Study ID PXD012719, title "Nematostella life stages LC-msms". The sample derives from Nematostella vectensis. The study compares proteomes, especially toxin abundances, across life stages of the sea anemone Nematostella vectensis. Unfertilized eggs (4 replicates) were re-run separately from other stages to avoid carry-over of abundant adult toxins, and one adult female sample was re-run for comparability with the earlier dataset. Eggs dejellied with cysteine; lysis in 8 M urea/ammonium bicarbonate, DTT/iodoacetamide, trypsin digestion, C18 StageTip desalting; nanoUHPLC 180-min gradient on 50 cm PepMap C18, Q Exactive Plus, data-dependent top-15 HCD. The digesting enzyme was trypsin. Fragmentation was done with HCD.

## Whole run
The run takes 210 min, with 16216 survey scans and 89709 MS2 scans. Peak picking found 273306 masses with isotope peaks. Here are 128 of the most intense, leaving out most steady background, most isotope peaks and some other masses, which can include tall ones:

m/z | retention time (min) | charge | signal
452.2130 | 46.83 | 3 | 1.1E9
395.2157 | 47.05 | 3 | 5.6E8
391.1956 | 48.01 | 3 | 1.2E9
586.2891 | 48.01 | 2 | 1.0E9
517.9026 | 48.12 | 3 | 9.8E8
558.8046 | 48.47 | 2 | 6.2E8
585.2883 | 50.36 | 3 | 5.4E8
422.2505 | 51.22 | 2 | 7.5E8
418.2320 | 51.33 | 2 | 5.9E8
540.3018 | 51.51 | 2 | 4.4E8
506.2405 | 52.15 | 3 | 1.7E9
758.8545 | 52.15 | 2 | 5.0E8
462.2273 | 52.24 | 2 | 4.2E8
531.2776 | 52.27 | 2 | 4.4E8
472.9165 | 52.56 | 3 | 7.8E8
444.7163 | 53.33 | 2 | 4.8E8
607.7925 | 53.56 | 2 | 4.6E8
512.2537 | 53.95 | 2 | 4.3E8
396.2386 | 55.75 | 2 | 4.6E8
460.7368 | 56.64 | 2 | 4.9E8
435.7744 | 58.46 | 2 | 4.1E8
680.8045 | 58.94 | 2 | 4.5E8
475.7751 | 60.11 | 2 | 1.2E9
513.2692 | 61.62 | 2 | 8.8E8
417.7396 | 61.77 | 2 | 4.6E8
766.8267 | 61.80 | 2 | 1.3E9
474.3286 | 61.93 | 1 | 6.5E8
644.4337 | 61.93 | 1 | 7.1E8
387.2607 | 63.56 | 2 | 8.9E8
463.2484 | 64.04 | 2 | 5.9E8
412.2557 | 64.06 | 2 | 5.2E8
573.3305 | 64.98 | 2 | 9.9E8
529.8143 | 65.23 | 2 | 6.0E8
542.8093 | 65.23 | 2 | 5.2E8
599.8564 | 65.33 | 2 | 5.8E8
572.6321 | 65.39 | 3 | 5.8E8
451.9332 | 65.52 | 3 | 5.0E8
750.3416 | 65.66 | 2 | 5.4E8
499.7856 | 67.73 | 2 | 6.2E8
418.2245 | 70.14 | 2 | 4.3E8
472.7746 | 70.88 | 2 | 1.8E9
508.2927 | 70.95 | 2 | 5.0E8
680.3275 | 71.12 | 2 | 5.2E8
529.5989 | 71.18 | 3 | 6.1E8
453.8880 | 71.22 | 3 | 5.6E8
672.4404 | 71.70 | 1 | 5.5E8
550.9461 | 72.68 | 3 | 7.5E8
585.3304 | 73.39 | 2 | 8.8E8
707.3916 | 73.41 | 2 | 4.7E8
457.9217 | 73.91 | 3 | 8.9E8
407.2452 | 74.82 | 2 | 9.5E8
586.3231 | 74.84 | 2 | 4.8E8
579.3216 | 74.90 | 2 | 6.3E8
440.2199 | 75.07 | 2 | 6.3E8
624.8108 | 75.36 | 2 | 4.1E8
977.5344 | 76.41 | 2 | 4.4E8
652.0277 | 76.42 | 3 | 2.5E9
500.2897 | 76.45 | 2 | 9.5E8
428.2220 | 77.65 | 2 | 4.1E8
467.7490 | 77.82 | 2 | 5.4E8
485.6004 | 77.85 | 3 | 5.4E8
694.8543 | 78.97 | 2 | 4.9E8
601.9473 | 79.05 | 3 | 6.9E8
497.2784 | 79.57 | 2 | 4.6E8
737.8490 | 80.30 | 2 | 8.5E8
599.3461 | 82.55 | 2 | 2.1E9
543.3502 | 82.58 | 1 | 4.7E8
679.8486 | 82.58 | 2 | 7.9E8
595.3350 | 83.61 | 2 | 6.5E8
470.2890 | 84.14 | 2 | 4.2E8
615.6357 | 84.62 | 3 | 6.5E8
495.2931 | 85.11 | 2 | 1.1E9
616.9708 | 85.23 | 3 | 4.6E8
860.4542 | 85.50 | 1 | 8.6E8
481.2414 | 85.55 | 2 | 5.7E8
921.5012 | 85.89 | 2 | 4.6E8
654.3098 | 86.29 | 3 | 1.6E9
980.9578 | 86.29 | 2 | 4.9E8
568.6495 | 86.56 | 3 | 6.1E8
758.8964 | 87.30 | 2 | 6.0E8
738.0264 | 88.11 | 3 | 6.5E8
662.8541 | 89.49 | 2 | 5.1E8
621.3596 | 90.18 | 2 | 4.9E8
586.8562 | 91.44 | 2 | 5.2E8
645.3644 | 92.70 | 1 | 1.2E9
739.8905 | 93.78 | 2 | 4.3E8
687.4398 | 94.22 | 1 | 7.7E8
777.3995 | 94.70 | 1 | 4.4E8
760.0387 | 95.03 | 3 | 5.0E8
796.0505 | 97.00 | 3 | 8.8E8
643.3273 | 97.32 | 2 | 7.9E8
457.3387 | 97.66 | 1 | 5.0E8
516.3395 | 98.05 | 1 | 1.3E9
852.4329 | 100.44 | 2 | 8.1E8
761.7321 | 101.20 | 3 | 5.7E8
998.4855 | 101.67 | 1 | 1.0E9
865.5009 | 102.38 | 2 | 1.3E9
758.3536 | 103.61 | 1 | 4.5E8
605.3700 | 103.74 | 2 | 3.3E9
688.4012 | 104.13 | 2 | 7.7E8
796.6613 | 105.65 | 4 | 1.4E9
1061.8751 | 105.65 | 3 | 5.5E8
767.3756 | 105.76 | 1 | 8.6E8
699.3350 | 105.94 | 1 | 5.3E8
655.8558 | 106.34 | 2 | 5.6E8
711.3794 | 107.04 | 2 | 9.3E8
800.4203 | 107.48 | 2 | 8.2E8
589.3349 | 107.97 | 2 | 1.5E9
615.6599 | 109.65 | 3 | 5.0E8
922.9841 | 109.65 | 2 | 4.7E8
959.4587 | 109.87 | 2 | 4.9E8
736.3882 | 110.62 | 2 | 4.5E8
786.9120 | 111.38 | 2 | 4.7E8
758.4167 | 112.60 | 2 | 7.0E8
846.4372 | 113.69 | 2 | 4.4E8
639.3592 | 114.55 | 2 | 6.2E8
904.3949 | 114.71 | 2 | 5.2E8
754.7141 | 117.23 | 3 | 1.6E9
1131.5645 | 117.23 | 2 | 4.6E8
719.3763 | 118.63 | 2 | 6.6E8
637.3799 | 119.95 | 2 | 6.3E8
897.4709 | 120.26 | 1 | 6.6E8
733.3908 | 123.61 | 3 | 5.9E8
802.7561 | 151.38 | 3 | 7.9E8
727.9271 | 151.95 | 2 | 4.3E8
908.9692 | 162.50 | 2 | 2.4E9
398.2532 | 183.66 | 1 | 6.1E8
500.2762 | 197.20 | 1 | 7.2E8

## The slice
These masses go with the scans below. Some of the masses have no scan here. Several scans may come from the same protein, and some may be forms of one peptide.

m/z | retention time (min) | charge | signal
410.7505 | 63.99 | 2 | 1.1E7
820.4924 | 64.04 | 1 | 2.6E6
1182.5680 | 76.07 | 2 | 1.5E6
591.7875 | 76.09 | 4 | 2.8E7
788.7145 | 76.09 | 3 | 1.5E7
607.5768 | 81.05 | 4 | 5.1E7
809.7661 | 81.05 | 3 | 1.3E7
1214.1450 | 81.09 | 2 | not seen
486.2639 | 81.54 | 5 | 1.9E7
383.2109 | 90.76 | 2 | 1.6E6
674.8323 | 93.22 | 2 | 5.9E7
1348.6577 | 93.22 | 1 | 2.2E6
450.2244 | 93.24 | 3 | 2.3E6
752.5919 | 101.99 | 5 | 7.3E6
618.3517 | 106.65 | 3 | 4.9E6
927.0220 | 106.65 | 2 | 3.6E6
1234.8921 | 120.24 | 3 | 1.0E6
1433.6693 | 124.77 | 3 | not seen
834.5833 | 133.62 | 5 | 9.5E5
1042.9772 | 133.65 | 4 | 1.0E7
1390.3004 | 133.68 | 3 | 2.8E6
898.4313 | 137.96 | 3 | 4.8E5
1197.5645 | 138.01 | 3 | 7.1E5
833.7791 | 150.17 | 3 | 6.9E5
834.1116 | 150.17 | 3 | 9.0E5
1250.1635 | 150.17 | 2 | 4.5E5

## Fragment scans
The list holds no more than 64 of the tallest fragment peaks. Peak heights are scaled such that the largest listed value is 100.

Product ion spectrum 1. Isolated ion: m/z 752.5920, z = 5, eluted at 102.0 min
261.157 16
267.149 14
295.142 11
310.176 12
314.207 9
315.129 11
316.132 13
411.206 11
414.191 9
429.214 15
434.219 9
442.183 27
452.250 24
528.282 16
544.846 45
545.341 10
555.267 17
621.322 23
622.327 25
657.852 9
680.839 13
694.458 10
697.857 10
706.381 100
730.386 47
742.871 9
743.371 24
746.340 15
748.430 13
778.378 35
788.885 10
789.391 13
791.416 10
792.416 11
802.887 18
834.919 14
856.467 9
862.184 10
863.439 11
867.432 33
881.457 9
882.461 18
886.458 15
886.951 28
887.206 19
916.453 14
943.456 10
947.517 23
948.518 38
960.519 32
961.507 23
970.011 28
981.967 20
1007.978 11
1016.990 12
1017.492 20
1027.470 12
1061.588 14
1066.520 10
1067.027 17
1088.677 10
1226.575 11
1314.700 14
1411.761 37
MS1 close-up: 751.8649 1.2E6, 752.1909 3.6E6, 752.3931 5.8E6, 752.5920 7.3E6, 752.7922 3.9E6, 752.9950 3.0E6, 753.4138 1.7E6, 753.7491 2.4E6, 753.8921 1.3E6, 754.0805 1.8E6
Peptide matches:
1) TIVGSVSEFC(+57.02)LHHTHIPMSIVPPEKPDGLGFINK picked at isotope +2 (0.60)
2) something else (0.40)
Peaks accounted for: y13 2+ = 706.381; y20 3+ = 730.386; y13 = 1411.761; y9 = 960.519; y18 2+ = 970.011; internal PPEK = 452.250; y18-NH3 2+ = 961.507; y2 = 261.157; internal PMSIV = 528.282; internal IPMS = 429.214; y12 = 1314.700; internal PMS = 316.132; y7 = 748.430; y13-NH3 2+ = 697.857; y12 2+ = 657.852; b3 = 314.207

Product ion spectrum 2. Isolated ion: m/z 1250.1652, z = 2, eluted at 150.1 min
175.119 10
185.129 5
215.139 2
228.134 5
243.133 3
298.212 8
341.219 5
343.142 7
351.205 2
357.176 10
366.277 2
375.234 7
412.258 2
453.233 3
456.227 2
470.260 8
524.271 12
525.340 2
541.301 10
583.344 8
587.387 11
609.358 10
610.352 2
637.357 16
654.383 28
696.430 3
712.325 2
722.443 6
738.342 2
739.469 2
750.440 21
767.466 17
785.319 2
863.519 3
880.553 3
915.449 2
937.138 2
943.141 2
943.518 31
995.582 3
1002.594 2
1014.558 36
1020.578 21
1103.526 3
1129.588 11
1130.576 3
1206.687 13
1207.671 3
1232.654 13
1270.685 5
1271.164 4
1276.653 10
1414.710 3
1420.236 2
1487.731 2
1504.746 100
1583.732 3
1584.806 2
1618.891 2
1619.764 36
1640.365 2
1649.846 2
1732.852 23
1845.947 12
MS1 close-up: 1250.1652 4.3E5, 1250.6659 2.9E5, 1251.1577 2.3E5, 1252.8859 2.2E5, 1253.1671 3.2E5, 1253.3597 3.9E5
Peptide matches:
1) AILENLLLDPMFDAPGSDIVTVR (0.99)
Peaks accounted for: y14 = 1504.746; y15 = 1619.764; y10 = 1014.558; y9 = 943.518; b6 = 654.383; y16 = 1732.852; b7-NH3 = 750.440; b7 = 767.466; b6-NH3 = 637.357; y17 = 1845.947; b5-NH3 = 524.271; y5 = 587.387; y11 = 1129.588; y1 = 175.119; internal LEN = 357.176; y12 = 1276.653; b5 = 541.301; internal ILEN = 470.260; b3 = 298.212; y3 = 375.234; b2 = 185.129; internal NL = 228.134; internal NLL = 341.219; internal LE = 243.133; b8-NH3 = 863.519; b8 = 880.553; b9 = 995.582; y14-NH3 = 1487.731; internal LE-CO = 215.139; a7 = 739.469

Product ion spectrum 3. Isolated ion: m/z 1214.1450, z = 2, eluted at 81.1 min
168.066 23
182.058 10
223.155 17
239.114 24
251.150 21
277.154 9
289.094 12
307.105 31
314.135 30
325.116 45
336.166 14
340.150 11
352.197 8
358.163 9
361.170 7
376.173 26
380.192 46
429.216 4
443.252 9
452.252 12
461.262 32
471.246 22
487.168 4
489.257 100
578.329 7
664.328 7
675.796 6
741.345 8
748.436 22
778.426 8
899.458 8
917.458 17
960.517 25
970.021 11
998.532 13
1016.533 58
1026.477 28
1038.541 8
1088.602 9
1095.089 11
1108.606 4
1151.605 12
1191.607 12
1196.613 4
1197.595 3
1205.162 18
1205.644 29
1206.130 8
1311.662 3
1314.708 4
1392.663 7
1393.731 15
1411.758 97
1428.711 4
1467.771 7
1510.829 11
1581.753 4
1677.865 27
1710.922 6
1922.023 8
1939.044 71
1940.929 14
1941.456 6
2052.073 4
Peptide matches:
1) HTHIPMSIVPPEKPDGLGFINK (0.99)
Peaks accounted for: b4 = 489.257; y13 = 1411.758; y18 = 1939.044; b9 = 1016.533; a4 = 461.262; precursor-NH3 2+ = 1205.644; b3 = 376.173; y9 = 960.517; b2 = 239.114; y7 = 748.436; b4-H2O = 471.246; internal HI = 251.150; internal HI-CO = 223.155; b8 = 917.458; y13-H2O = 1393.731; b9-H2O = 998.532; internal PPEK = 452.252; y18 2+ = 970.021; y20 2+ = 1095.089; y14 = 1510.829; b3-H2O = 358.163; y10 = 1088.602; y18-NH3 = 1922.023; b8-H2O = 899.458; internal THI = 352.197; b13 = 1467.771; y5 = 578.329; internal PPEKPD = 664.328; y16 = 1710.922; internal IPMS = 429.216; y12 = 1314.708

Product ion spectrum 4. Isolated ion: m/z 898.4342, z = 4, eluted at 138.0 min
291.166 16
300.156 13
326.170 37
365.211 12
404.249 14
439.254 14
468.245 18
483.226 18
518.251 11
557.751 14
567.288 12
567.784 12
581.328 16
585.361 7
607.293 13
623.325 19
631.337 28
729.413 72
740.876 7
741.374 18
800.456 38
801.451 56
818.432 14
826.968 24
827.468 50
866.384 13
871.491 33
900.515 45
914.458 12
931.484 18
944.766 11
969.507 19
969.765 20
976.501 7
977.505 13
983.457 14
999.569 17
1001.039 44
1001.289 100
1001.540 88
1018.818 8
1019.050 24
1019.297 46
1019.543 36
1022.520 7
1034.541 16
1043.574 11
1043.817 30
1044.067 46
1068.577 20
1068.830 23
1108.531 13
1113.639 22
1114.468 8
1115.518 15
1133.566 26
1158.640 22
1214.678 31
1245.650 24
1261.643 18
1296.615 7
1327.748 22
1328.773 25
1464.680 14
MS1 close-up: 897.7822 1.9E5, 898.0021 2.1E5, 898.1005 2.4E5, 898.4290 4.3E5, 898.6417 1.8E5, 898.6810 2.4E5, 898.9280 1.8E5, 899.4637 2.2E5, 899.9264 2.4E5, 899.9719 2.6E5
Peptide matches:
1) IADFGLSNIMTDGEFLQTSC(+57.02)GSPNYAAPEVISGK picked at isotope +1 (0.90)
Peaks accounted for: y7 = 729.413; y8 = 800.456; y9 = 871.491; y12 = 1245.650; y12 2+ = 623.325; b9 = 931.484; y3 = 291.166; y10 = 1034.541; y4 = 404.249; b14 = 1464.680; b3 = 300.156; y7 2+ = 365.211; b9-NH3 = 914.458

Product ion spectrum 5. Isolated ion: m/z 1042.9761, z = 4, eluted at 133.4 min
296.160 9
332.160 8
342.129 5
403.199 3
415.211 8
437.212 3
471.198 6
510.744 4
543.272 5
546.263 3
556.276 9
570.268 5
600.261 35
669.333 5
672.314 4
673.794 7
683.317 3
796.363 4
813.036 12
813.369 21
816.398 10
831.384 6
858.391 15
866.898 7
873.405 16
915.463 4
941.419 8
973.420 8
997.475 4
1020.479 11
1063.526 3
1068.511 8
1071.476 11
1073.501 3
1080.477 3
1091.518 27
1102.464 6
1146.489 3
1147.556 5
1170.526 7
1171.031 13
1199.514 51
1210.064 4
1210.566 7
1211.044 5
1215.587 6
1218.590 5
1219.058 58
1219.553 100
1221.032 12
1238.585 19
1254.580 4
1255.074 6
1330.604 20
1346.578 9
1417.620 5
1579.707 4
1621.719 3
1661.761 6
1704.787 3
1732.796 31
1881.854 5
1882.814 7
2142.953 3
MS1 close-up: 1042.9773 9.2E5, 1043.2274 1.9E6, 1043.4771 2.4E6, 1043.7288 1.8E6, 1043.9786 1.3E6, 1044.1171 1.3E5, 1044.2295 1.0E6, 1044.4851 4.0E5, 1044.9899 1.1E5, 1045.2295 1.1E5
Peptide matches:
1) GNDEVFVVHAFDPYAAPPTPYPYGFAFPEDWEQHMK (0.99)
Peaks accounted for: y20 2+ isotope = 1219.553; y20 2+ = 1219.058; y9 = 1199.514; y9 2+ = 600.261; b16 = 1732.796; y20 3+ isotope = 813.369; b12 = 1330.604; y6 = 858.391; y19 2+ isotope = 1171.031; y20 3+ = 813.036; y17 2+ = 1071.476; internal PPT = 296.160; internal PPTPY = 556.276; y10 = 1346.578; y7 = 973.420; y15 2+ = 941.419; internal PYA = 332.160; y3 = 415.211; b10 = 1068.511; b16 2+ = 866.898; y19 2+ = 1170.526; y10 2+ = 673.794; b15 = 1661.761; y8 = 1102.464; internal HAFD = 471.198; y21 2+ isotope = 1255.074; b15 2+ = 831.384; b11 = 1215.587; y4 = 543.272; y11 = 1417.620; internal PED = 342.129; b9 = 997.475; y5 = 672.314; y21 2+ = 1254.580; y29 2+ = 1704.787; internal PYAA = 403.199; y13 = 1621.719; internal PYGFAF = 683.317

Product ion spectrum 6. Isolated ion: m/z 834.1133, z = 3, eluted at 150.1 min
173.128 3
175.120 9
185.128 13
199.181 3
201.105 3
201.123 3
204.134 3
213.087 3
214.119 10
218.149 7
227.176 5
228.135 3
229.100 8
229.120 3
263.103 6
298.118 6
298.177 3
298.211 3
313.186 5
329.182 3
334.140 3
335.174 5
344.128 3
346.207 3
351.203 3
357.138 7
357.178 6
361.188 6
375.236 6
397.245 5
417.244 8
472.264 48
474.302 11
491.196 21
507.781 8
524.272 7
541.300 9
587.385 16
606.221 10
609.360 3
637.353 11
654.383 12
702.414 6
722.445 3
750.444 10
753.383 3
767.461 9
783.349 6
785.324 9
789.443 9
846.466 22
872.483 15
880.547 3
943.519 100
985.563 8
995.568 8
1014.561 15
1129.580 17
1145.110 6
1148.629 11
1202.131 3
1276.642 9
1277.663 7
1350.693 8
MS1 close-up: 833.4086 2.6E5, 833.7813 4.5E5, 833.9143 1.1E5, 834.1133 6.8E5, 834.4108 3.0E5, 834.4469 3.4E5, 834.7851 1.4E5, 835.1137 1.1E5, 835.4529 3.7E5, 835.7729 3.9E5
Peptide matches:
1) AILENLLLDPMFDAPGSDIVTVR picked at isotope +1 (0.99)
Peaks accounted for: y9 = 943.519; y9 2+ = 472.264; y8 = 846.466; internal DPMF = 491.196; y11 = 1129.580; y5 = 587.385; y10 = 1014.561; b2 = 185.128; b6 = 654.383; b6-NH3 = 637.353; y4 = 474.302; b7-NH3 = 750.444; b7 = 767.461; y12 = 1276.642; y1 = 175.120; b5 = 541.300; y7 = 789.443; y10 2+ = 507.781; internal PM = 229.100; b9 = 995.568; b5-NH3 = 524.272; internal PGSD = 357.138; internal FD = 263.103; y3 = 375.236; internal LEN = 357.178; y6 = 702.414; internal IL = 227.176; b3 = 298.211; internal NL = 228.135; internal PM-CO = 201.105; b8 = 880.547; internal LD = 229.120; internal DP = 213.087; internal FDA = 334.140; internal DPM = 344.128; internal VT = 201.123; internal IL-CO = 199.181; internal VT-CO = 173.128

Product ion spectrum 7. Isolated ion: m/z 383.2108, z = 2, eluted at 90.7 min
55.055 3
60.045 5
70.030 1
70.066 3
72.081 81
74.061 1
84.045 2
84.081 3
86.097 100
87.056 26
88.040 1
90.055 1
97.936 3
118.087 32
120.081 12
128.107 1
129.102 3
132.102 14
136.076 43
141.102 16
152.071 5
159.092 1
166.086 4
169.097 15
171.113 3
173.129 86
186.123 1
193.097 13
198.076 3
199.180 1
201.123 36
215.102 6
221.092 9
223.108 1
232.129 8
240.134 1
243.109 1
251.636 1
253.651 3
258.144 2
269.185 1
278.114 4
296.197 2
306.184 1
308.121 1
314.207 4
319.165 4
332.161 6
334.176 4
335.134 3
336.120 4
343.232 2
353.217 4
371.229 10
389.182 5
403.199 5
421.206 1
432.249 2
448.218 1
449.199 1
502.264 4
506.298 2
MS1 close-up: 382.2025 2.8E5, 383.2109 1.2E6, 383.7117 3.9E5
Peptide matches:
1) SLIGYNV (0.40)
2) something else (0.60)
Peaks accounted for: imm. L/I = 86.097; a2 = 173.129; imm. V = 72.081; imm. Y = 136.076; b2 = 201.123; y1 = 118.087; imm. N = 87.056; internal GY-CO = 193.097; b4 = 371.229; internal GY = 221.092; y2 = 232.129; y2-NH3 = 215.102; a1 = 60.045; b4-H2O = 353.217; internal YN = 278.114; b3 = 314.207; internal IGY = 334.176; internal IG = 171.113; internal GYN = 335.134; a4 = 343.232; b3-H2O = 296.197; internal IGYN = 448.218

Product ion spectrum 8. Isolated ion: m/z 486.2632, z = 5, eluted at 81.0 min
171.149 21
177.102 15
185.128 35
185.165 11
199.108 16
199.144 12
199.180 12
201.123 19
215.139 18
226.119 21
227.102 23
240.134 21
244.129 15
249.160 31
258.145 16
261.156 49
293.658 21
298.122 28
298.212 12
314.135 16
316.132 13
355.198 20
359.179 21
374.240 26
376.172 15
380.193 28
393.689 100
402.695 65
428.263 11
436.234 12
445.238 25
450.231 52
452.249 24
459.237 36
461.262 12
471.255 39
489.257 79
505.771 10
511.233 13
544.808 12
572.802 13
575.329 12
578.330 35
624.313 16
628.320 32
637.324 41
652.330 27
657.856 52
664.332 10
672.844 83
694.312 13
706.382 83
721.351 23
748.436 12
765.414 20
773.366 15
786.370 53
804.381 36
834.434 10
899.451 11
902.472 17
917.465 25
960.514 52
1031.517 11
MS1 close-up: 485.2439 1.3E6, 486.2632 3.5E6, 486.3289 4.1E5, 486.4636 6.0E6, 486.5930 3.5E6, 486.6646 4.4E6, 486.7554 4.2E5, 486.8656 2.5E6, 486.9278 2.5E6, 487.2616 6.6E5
The same neutral mass as scan 3, at another charge and at about the same time. Recurring here: scan 3's b3, b4, b8, y5, y7 and y9.
Peptide matches:
1) HTHIPMSIVPPEKPDGLGFINK (0.99)
Peaks accounted for: b7-H2O 2+ = 393.689; y13 2+ = 706.382; b4 = 489.257; b7 2+ = 402.695; b7-H2O = 786.370; b8-H2O 2+ = 450.231; y9 = 960.514; y12 2+ = 657.856; y2 = 261.156; y13 3+ = 471.255; b7 = 804.381; b8 2+ = 459.237; y5 = 578.330; internal PMS-H2O = 298.122; y3 = 374.240; b8 = 917.465; internal PPEK = 452.249; internal PE = 227.102; b5 2+ = 293.658; internal EK-H2O = 240.134; b6 2+ = 359.179; internal PEK = 355.198; internal SI = 201.123; internal EK = 258.145; internal PE-CO = 199.108; y2-NH3 = 244.129; b3 = 376.172; internal PMS = 316.132; y10 2+ = 544.808; y7 = 748.436; a4 = 461.262; b8-H2O = 899.451; internal PPEKPD = 664.332

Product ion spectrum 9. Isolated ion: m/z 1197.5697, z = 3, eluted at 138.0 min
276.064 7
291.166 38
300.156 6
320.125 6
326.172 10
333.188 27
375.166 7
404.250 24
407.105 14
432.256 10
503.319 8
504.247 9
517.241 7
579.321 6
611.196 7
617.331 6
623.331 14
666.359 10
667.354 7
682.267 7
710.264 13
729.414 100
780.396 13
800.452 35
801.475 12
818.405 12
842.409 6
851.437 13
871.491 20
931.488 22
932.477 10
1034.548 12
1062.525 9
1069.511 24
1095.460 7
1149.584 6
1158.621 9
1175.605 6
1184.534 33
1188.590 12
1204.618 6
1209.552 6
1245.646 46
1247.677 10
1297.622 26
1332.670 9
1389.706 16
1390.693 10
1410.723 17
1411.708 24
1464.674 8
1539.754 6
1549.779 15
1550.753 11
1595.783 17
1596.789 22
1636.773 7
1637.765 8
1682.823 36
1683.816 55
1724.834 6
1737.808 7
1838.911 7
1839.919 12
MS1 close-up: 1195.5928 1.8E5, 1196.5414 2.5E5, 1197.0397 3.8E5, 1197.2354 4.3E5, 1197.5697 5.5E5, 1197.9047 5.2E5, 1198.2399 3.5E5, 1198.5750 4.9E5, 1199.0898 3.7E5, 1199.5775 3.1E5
Peptide matches:
1) IADFGLSNIMTDGEFLQTSC(+57.02)GSPNYAAPEVISGK picked at isotope +1 (0.98)
Peaks accounted for: y7 = 729.414; y12 = 1245.646; y3 = 291.166; y8 = 800.452; y4 = 404.250; b9 = 931.488; y9 = 871.491; y14 = 1389.706; y12 2+ = 623.331; y10 = 1034.548; b8 = 818.405; internal PEV = 326.172; y13 = 1332.670; b10 = 1062.525; b5 = 504.247; y16 isotope = 1637.765; y5 = 503.319; b14 = 1464.674; y16 = 1636.773; y17 = 1737.808; internal PNY = 375.166; internal PNYAA = 517.241; b3 = 300.156; internal DFG = 320.125; b16 = 1724.834; b6 = 617.331

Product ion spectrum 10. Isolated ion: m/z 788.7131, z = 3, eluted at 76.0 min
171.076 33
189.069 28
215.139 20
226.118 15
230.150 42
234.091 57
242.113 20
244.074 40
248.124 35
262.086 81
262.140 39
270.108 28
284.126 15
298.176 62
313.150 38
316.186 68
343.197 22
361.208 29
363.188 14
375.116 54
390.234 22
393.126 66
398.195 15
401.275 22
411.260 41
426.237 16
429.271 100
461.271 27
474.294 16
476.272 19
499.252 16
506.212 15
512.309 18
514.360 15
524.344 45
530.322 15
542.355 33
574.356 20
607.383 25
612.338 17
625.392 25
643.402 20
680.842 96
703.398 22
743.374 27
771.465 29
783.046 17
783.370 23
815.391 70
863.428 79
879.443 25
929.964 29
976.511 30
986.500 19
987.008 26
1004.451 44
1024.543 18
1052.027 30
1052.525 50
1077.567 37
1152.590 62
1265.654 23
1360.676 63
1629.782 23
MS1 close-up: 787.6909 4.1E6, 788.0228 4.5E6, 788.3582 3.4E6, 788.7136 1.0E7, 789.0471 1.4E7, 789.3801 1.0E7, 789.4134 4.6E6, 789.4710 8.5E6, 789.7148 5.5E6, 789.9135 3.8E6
Peptide matches:
1) C(+57.02)TMLTKPGDPGETIC(+57.02)EIAKDK (0.99)
Peaks accounted for: y12 2+ = 680.842; b2 = 262.086; y7 = 863.428; y15 2+ = 815.391; b3 = 393.126; y12 = 1360.676; a2 = 234.091; b3-H2O = 375.116; y19 2+ isotope = 1052.525; b9 = 1004.451; internal TK = 230.150; b2-H2O = 244.074; y2 = 262.140; y9 = 1077.567; y8 = 976.511; y19 2+ = 1052.027; y17 2+ = 929.964; internal PGD = 270.108; y4 = 461.271; y18 2+ isotope = 987.008; y16 2+ = 879.443; y15 = 1629.782; y3 = 390.234; y6 = 703.398; y6-H2O 2+ = 343.197; internal LT = 215.139; y5 = 574.356; y18 2+ = 986.500; b4 = 506.212; internal PGE = 284.126

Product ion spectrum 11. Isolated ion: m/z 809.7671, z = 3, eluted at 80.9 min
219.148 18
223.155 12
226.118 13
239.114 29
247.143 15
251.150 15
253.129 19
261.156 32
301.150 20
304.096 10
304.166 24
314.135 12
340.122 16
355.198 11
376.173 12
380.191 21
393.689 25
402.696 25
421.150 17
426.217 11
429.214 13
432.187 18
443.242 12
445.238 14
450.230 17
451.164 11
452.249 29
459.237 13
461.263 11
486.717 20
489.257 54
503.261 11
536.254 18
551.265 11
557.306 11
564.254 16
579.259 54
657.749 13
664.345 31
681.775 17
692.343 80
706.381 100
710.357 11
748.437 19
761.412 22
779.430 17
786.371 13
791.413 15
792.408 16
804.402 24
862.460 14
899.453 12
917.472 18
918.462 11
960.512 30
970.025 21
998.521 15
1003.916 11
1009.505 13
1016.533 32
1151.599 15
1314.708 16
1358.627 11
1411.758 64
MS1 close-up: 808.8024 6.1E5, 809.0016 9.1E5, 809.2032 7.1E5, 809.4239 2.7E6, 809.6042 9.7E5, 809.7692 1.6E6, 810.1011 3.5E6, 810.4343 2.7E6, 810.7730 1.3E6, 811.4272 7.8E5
Same neutral mass as scan 8, at another charge and at about the same time. Recurring here: scan 8's b4, b7 2+, b8, b8 2+, y2, y7, y9 and y13 2+.
Peptide matches:
1) HTHIPMSIVPPEKPDGLGFINK (0.90)
Peaks accounted for: y13 2+ = 706.381; y13 = 1411.758; b4 = 489.257; y2 = 261.156; b9 = 1016.533; y9 = 960.512; b2 = 239.114; internal PPEK = 452.249; b7-H2O 2+ = 393.689; b7 2+ = 402.696; y18 2+ = 970.025; y7 = 748.437; b8 = 917.472; b8-H2O 2+ = 450.230; y12 = 1314.708; b9-H2O = 998.521; internal HI = 251.150; b8 2+ = 459.237; b7-H2O = 786.371; internal IPMS = 429.214; b8-H2O = 899.453; internal HI-CO = 223.155; b3 = 376.173; internal PEK = 355.198; a4 = 461.263

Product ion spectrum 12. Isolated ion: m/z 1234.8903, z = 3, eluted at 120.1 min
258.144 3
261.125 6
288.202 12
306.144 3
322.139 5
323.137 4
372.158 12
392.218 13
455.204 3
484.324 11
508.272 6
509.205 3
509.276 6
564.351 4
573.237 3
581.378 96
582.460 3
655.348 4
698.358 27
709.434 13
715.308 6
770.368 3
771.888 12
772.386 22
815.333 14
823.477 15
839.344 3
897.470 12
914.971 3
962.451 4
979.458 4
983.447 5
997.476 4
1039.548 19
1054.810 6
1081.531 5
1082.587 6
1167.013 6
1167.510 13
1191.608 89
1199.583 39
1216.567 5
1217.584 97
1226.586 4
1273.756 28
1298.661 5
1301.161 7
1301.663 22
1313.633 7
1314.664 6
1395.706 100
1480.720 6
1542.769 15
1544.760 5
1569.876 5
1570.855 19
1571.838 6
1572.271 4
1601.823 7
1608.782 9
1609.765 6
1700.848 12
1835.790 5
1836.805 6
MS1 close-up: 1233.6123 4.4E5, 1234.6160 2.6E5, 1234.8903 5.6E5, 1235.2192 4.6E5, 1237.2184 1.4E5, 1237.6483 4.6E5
Peptide matches: no confident match

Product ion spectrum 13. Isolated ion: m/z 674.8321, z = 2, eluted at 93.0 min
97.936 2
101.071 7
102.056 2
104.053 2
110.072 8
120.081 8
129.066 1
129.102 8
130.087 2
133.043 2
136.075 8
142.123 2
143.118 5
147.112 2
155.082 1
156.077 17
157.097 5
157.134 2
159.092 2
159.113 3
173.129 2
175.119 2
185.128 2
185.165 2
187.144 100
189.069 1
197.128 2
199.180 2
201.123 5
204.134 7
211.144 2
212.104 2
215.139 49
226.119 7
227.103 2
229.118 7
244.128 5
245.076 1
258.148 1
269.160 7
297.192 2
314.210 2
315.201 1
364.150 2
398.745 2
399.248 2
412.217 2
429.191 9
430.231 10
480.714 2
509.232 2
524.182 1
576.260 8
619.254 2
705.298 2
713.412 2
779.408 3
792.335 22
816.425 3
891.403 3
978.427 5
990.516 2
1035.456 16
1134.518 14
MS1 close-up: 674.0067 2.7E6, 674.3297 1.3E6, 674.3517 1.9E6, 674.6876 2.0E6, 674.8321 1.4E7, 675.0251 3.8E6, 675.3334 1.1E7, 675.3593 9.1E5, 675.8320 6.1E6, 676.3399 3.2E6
Peptide matches:
1) TIVGSVSEFC(+57.02)LH (0.99)
Peaks accounted for: a2 = 187.144; b2 = 215.139; y6 = 792.335; y1 = 156.077; y9 = 1035.456; y10 = 1134.518; y3 = 429.191; imm. H = 110.072; imm. F = 120.081; internal VG-CO = 129.102; y4 = 576.260; y2 = 269.160; internal VGS-H2O = 226.119; internal VG = 157.097; internal VGS = 244.128; y8 = 978.427; y7 = 891.403; y5 = 705.298; y9-H2O 2+ = 509.232; y8-H2O 2+ = 480.714; b3 = 314.210; b2-H2O = 197.128; imm. C(cam) = 133.043; imm. E = 102.056; internal SEF = 364.150; internal SEFC(+57.02) = 524.182

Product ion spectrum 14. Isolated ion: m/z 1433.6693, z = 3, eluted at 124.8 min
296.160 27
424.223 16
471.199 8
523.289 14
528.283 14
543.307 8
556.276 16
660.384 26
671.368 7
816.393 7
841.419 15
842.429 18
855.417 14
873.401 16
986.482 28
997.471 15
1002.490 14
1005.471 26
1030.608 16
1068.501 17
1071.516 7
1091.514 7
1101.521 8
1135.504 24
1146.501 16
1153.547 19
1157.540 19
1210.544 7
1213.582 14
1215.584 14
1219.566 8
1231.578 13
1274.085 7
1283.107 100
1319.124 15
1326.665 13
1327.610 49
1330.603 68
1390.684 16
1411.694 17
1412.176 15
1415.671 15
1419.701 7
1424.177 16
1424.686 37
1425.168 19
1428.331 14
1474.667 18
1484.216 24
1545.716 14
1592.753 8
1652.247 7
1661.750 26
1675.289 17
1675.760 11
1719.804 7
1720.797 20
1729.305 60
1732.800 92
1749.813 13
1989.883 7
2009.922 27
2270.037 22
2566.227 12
Peptide matches:
1) GNDEVFVVHAFDPYAAPPTPYPYGFAFPEDWEQHMKK picked at isotope +2 (0.90)
Peaks accounted for: y21 2+ = 1283.107; b16 = 1732.800; b12 = 1330.603; y10 = 1327.610; y7 = 986.482; y16 = 2009.922; internal PPT = 296.160; b15 = 1661.750; y16 2+ = 1005.471; y18 2+ = 1135.504; y25 2+ = 1484.216; y18 = 2270.037; y11 = 1474.667; b10 = 1068.501; internal PPTPY = 556.276; b26 2+ = 1412.176; b9 = 997.471; y12 = 1545.716; b11 = 1215.584; y14 = 1749.813; y13-NH3 = 1675.760; y4 = 543.307; y8 = 1101.521; internal HAFD = 471.199; y5 = 671.368; y21-H2O 2+ = 1274.085

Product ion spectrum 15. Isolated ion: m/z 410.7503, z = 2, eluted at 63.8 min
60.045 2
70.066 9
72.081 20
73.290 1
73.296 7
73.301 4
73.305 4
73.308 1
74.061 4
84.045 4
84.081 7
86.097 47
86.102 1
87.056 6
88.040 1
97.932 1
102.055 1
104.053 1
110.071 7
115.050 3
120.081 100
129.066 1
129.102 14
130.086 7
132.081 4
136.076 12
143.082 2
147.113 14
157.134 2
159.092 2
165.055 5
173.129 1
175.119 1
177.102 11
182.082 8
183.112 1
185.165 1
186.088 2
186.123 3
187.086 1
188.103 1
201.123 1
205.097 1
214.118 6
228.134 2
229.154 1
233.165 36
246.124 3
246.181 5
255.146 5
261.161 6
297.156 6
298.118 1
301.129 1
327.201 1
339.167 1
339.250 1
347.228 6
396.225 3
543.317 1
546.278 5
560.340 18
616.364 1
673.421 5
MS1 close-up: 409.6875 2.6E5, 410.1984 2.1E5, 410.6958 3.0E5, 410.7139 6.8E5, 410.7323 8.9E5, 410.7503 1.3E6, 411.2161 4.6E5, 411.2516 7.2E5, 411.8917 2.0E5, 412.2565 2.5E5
Peptide matches:
1) FLNVTVK (0.95)
Peaks accounted for: imm. F = 120.081; imm. L/I = 86.097; a2 = 233.165; imm. V = 72.081; y5 = 560.340; y1-H2O = 129.102; y1 = 147.113; y1-NH3 = 130.086; imm. K-NH3 = 84.081; b2 = 261.161; y3 = 347.228; imm. N = 87.056; internal NV = 214.118; y6 = 673.421; y2 = 246.181; imm. T = 74.061; internal NV-CO = 186.123; internal LN = 228.134; internal VT = 201.123; internal VT-H2O = 183.112; internal LNV = 327.201; y2-NH3 = 229.154; y5-NH3 = 543.317; internal VT-CO = 173.129

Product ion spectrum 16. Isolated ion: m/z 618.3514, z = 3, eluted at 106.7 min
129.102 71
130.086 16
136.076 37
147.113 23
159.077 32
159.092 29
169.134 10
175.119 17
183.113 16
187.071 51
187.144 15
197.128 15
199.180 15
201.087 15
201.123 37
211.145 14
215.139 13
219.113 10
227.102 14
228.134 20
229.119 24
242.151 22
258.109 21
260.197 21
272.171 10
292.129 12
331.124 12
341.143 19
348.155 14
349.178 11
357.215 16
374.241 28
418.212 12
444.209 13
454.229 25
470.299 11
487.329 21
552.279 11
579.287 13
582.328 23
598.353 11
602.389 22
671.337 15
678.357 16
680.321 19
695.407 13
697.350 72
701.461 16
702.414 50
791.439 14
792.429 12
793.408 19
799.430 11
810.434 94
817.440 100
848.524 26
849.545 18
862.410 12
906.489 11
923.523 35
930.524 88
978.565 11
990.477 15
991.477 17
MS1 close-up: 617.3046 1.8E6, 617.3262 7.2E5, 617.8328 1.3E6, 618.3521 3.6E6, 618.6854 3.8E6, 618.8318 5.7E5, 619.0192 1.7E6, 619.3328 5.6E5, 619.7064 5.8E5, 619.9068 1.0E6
Peptide matches:
1) DLKPENLLLDSQLNIK (0.99)
Peaks accounted for: y7 = 817.440; b7 = 810.434; y8 = 930.524; b6 = 697.350; y1-H2O = 129.102; y6 = 702.414; a2 = 201.123; b8 = 923.523; y3 = 374.241; internal PENL = 454.229; b2 = 229.119; y1 = 147.113; internal QL = 242.151; y2 = 260.197; y4 = 487.329; internal NL = 228.134; b7-NH3 = 793.408; b6-NH3 = 680.321; internal PEN = 341.143; y1-NH3 = 130.086; b3 = 357.215; internal PE = 227.102; internal LDSQ = 444.209; b7-H2O = 792.429; internal DSQ = 331.124; b6 2+ = 349.178; b8-NH3 = 906.489; y7-H2O = 799.430; y5-NH3 = 598.353; y4-NH3 = 470.299

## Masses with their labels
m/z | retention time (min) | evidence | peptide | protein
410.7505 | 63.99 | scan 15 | FLNVTVK | ATP synthase subunit (A7S8G1)
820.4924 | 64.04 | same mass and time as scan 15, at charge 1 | FLNVTVK | ATP synthase subunit (A7S8G1)
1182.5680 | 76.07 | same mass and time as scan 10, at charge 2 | C(+57.02)TMLTKPGDPGETIC(+57.02)EIAKDK | UspA domain-containing protein (A7RUT2)
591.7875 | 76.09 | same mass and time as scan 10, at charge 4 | C(+57.02)TMLTKPGDPGETIC(+57.02)EIAKDK | UspA domain-containing protein (A7RUT2)
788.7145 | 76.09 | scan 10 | C(+57.02)TMLTKPGDPGETIC(+57.02)EIAKDK | UspA domain-containing protein (A7RUT2)
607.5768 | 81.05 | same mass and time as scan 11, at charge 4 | HTHIPMSIVPPEKPDGLGFINK | UspA domain-containing protein (A7RUT2)
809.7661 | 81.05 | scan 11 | HTHIPMSIVPPEKPDGLGFINK | UspA domain-containing protein (A7RUT2)
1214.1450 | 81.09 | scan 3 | HTHIPMSIVPPEKPDGLGFINK | UspA domain-containing protein (A7RUT2)
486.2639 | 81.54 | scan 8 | HTHIPMSIVPPEKPDGLGFINK | UspA domain-containing protein (A7RUT2)
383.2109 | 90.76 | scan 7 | SLIGYNV (only a guess) | ATP synthase subunit (A7S8G1), if the peptide is right
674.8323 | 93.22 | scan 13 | TIVGSVSEFC(+57.02)LH | UspA domain-containing protein (A7RUT2)
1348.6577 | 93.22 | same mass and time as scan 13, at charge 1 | TIVGSVSEFC(+57.02)LH | UspA domain-containing protein (A7RUT2)
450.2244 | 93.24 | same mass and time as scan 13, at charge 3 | TIVGSVSEFC(+57.02)LH | UspA domain-containing protein (A7RUT2)
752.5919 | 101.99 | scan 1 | TIVGSVSEFC(+57.02)LHHTHIPMSIVPPEKPDGLGFINK picked at isotope +2 (uncertain) | UspA domain-containing protein (A7RUT2), if the peptide is right
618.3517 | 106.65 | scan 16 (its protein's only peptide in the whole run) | DLKPENLLLDSQLNIK | non-specific serine/threonine protein kinase (A7SJE6) (rests on one peptide)
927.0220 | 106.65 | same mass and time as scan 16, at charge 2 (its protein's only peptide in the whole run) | DLKPENLLLDSQLNIK | non-specific serine/threonine protein kinase (A7SJE6) (rests on one peptide)
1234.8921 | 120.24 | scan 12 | unknown | -
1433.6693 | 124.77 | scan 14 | GNDEVFVVHAFDPYAAPPTPYPYGFAFPEDWEQHMKK picked at isotope +2 | UspA domain-containing protein (A7RUT2)
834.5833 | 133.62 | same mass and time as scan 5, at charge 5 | GNDEVFVVHAFDPYAAPPTPYPYGFAFPEDWEQHMK | UspA domain-containing protein (A7RUT2)
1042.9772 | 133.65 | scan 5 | GNDEVFVVHAFDPYAAPPTPYPYGFAFPEDWEQHMK | UspA domain-containing protein (A7RUT2)
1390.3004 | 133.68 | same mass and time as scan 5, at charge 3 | GNDEVFVVHAFDPYAAPPTPYPYGFAFPEDWEQHMK | UspA domain-containing protein (A7RUT2)
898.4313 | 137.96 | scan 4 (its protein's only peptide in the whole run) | IADFGLSNIMTDGEFLQTSC(+57.02)GSPNYAAPEVISGK picked at isotope +1 | non-specific serine/threonine protein kinase (A7SJE6) (rests on one peptide)
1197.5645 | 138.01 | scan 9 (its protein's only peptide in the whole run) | IADFGLSNIMTDGEFLQTSC(+57.02)GSPNYAAPEVISGK picked at isotope +1 | non-specific serine/threonine protein kinase (A7SJE6) (rests on one peptide)
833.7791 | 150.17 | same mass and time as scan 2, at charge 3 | AILENLLLDPMFDAPGSDIVTVR | ClpX-type ZB domain-containing protein (A7SV57)
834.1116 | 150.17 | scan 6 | AILENLLLDPMFDAPGSDIVTVR picked at isotope +1 | ClpX-type ZB domain-containing protein (A7SV57)
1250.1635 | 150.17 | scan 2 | AILENLLLDPMFDAPGSDIVTVR | ClpX-type ZB domain-containing protein (A7SV57)

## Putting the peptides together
- Scans 3, 5, 8, 10, 11, 13 and 14: 5 peptides of UspA domain-containing protein (NEMVEDRAFT_v1g240837, A7RUT2). These scans cover residues 36-72, 95-115 and 133-166 of its 166 residues. Scan 1 may belong here too.
- Scans 4, 9 and 16: 2 peptides of non-specific serine/threonine protein kinase (NEMVEDRAFT_v1g171208, A7SJE6). These scans cover residues 143-192 of its 539 residues.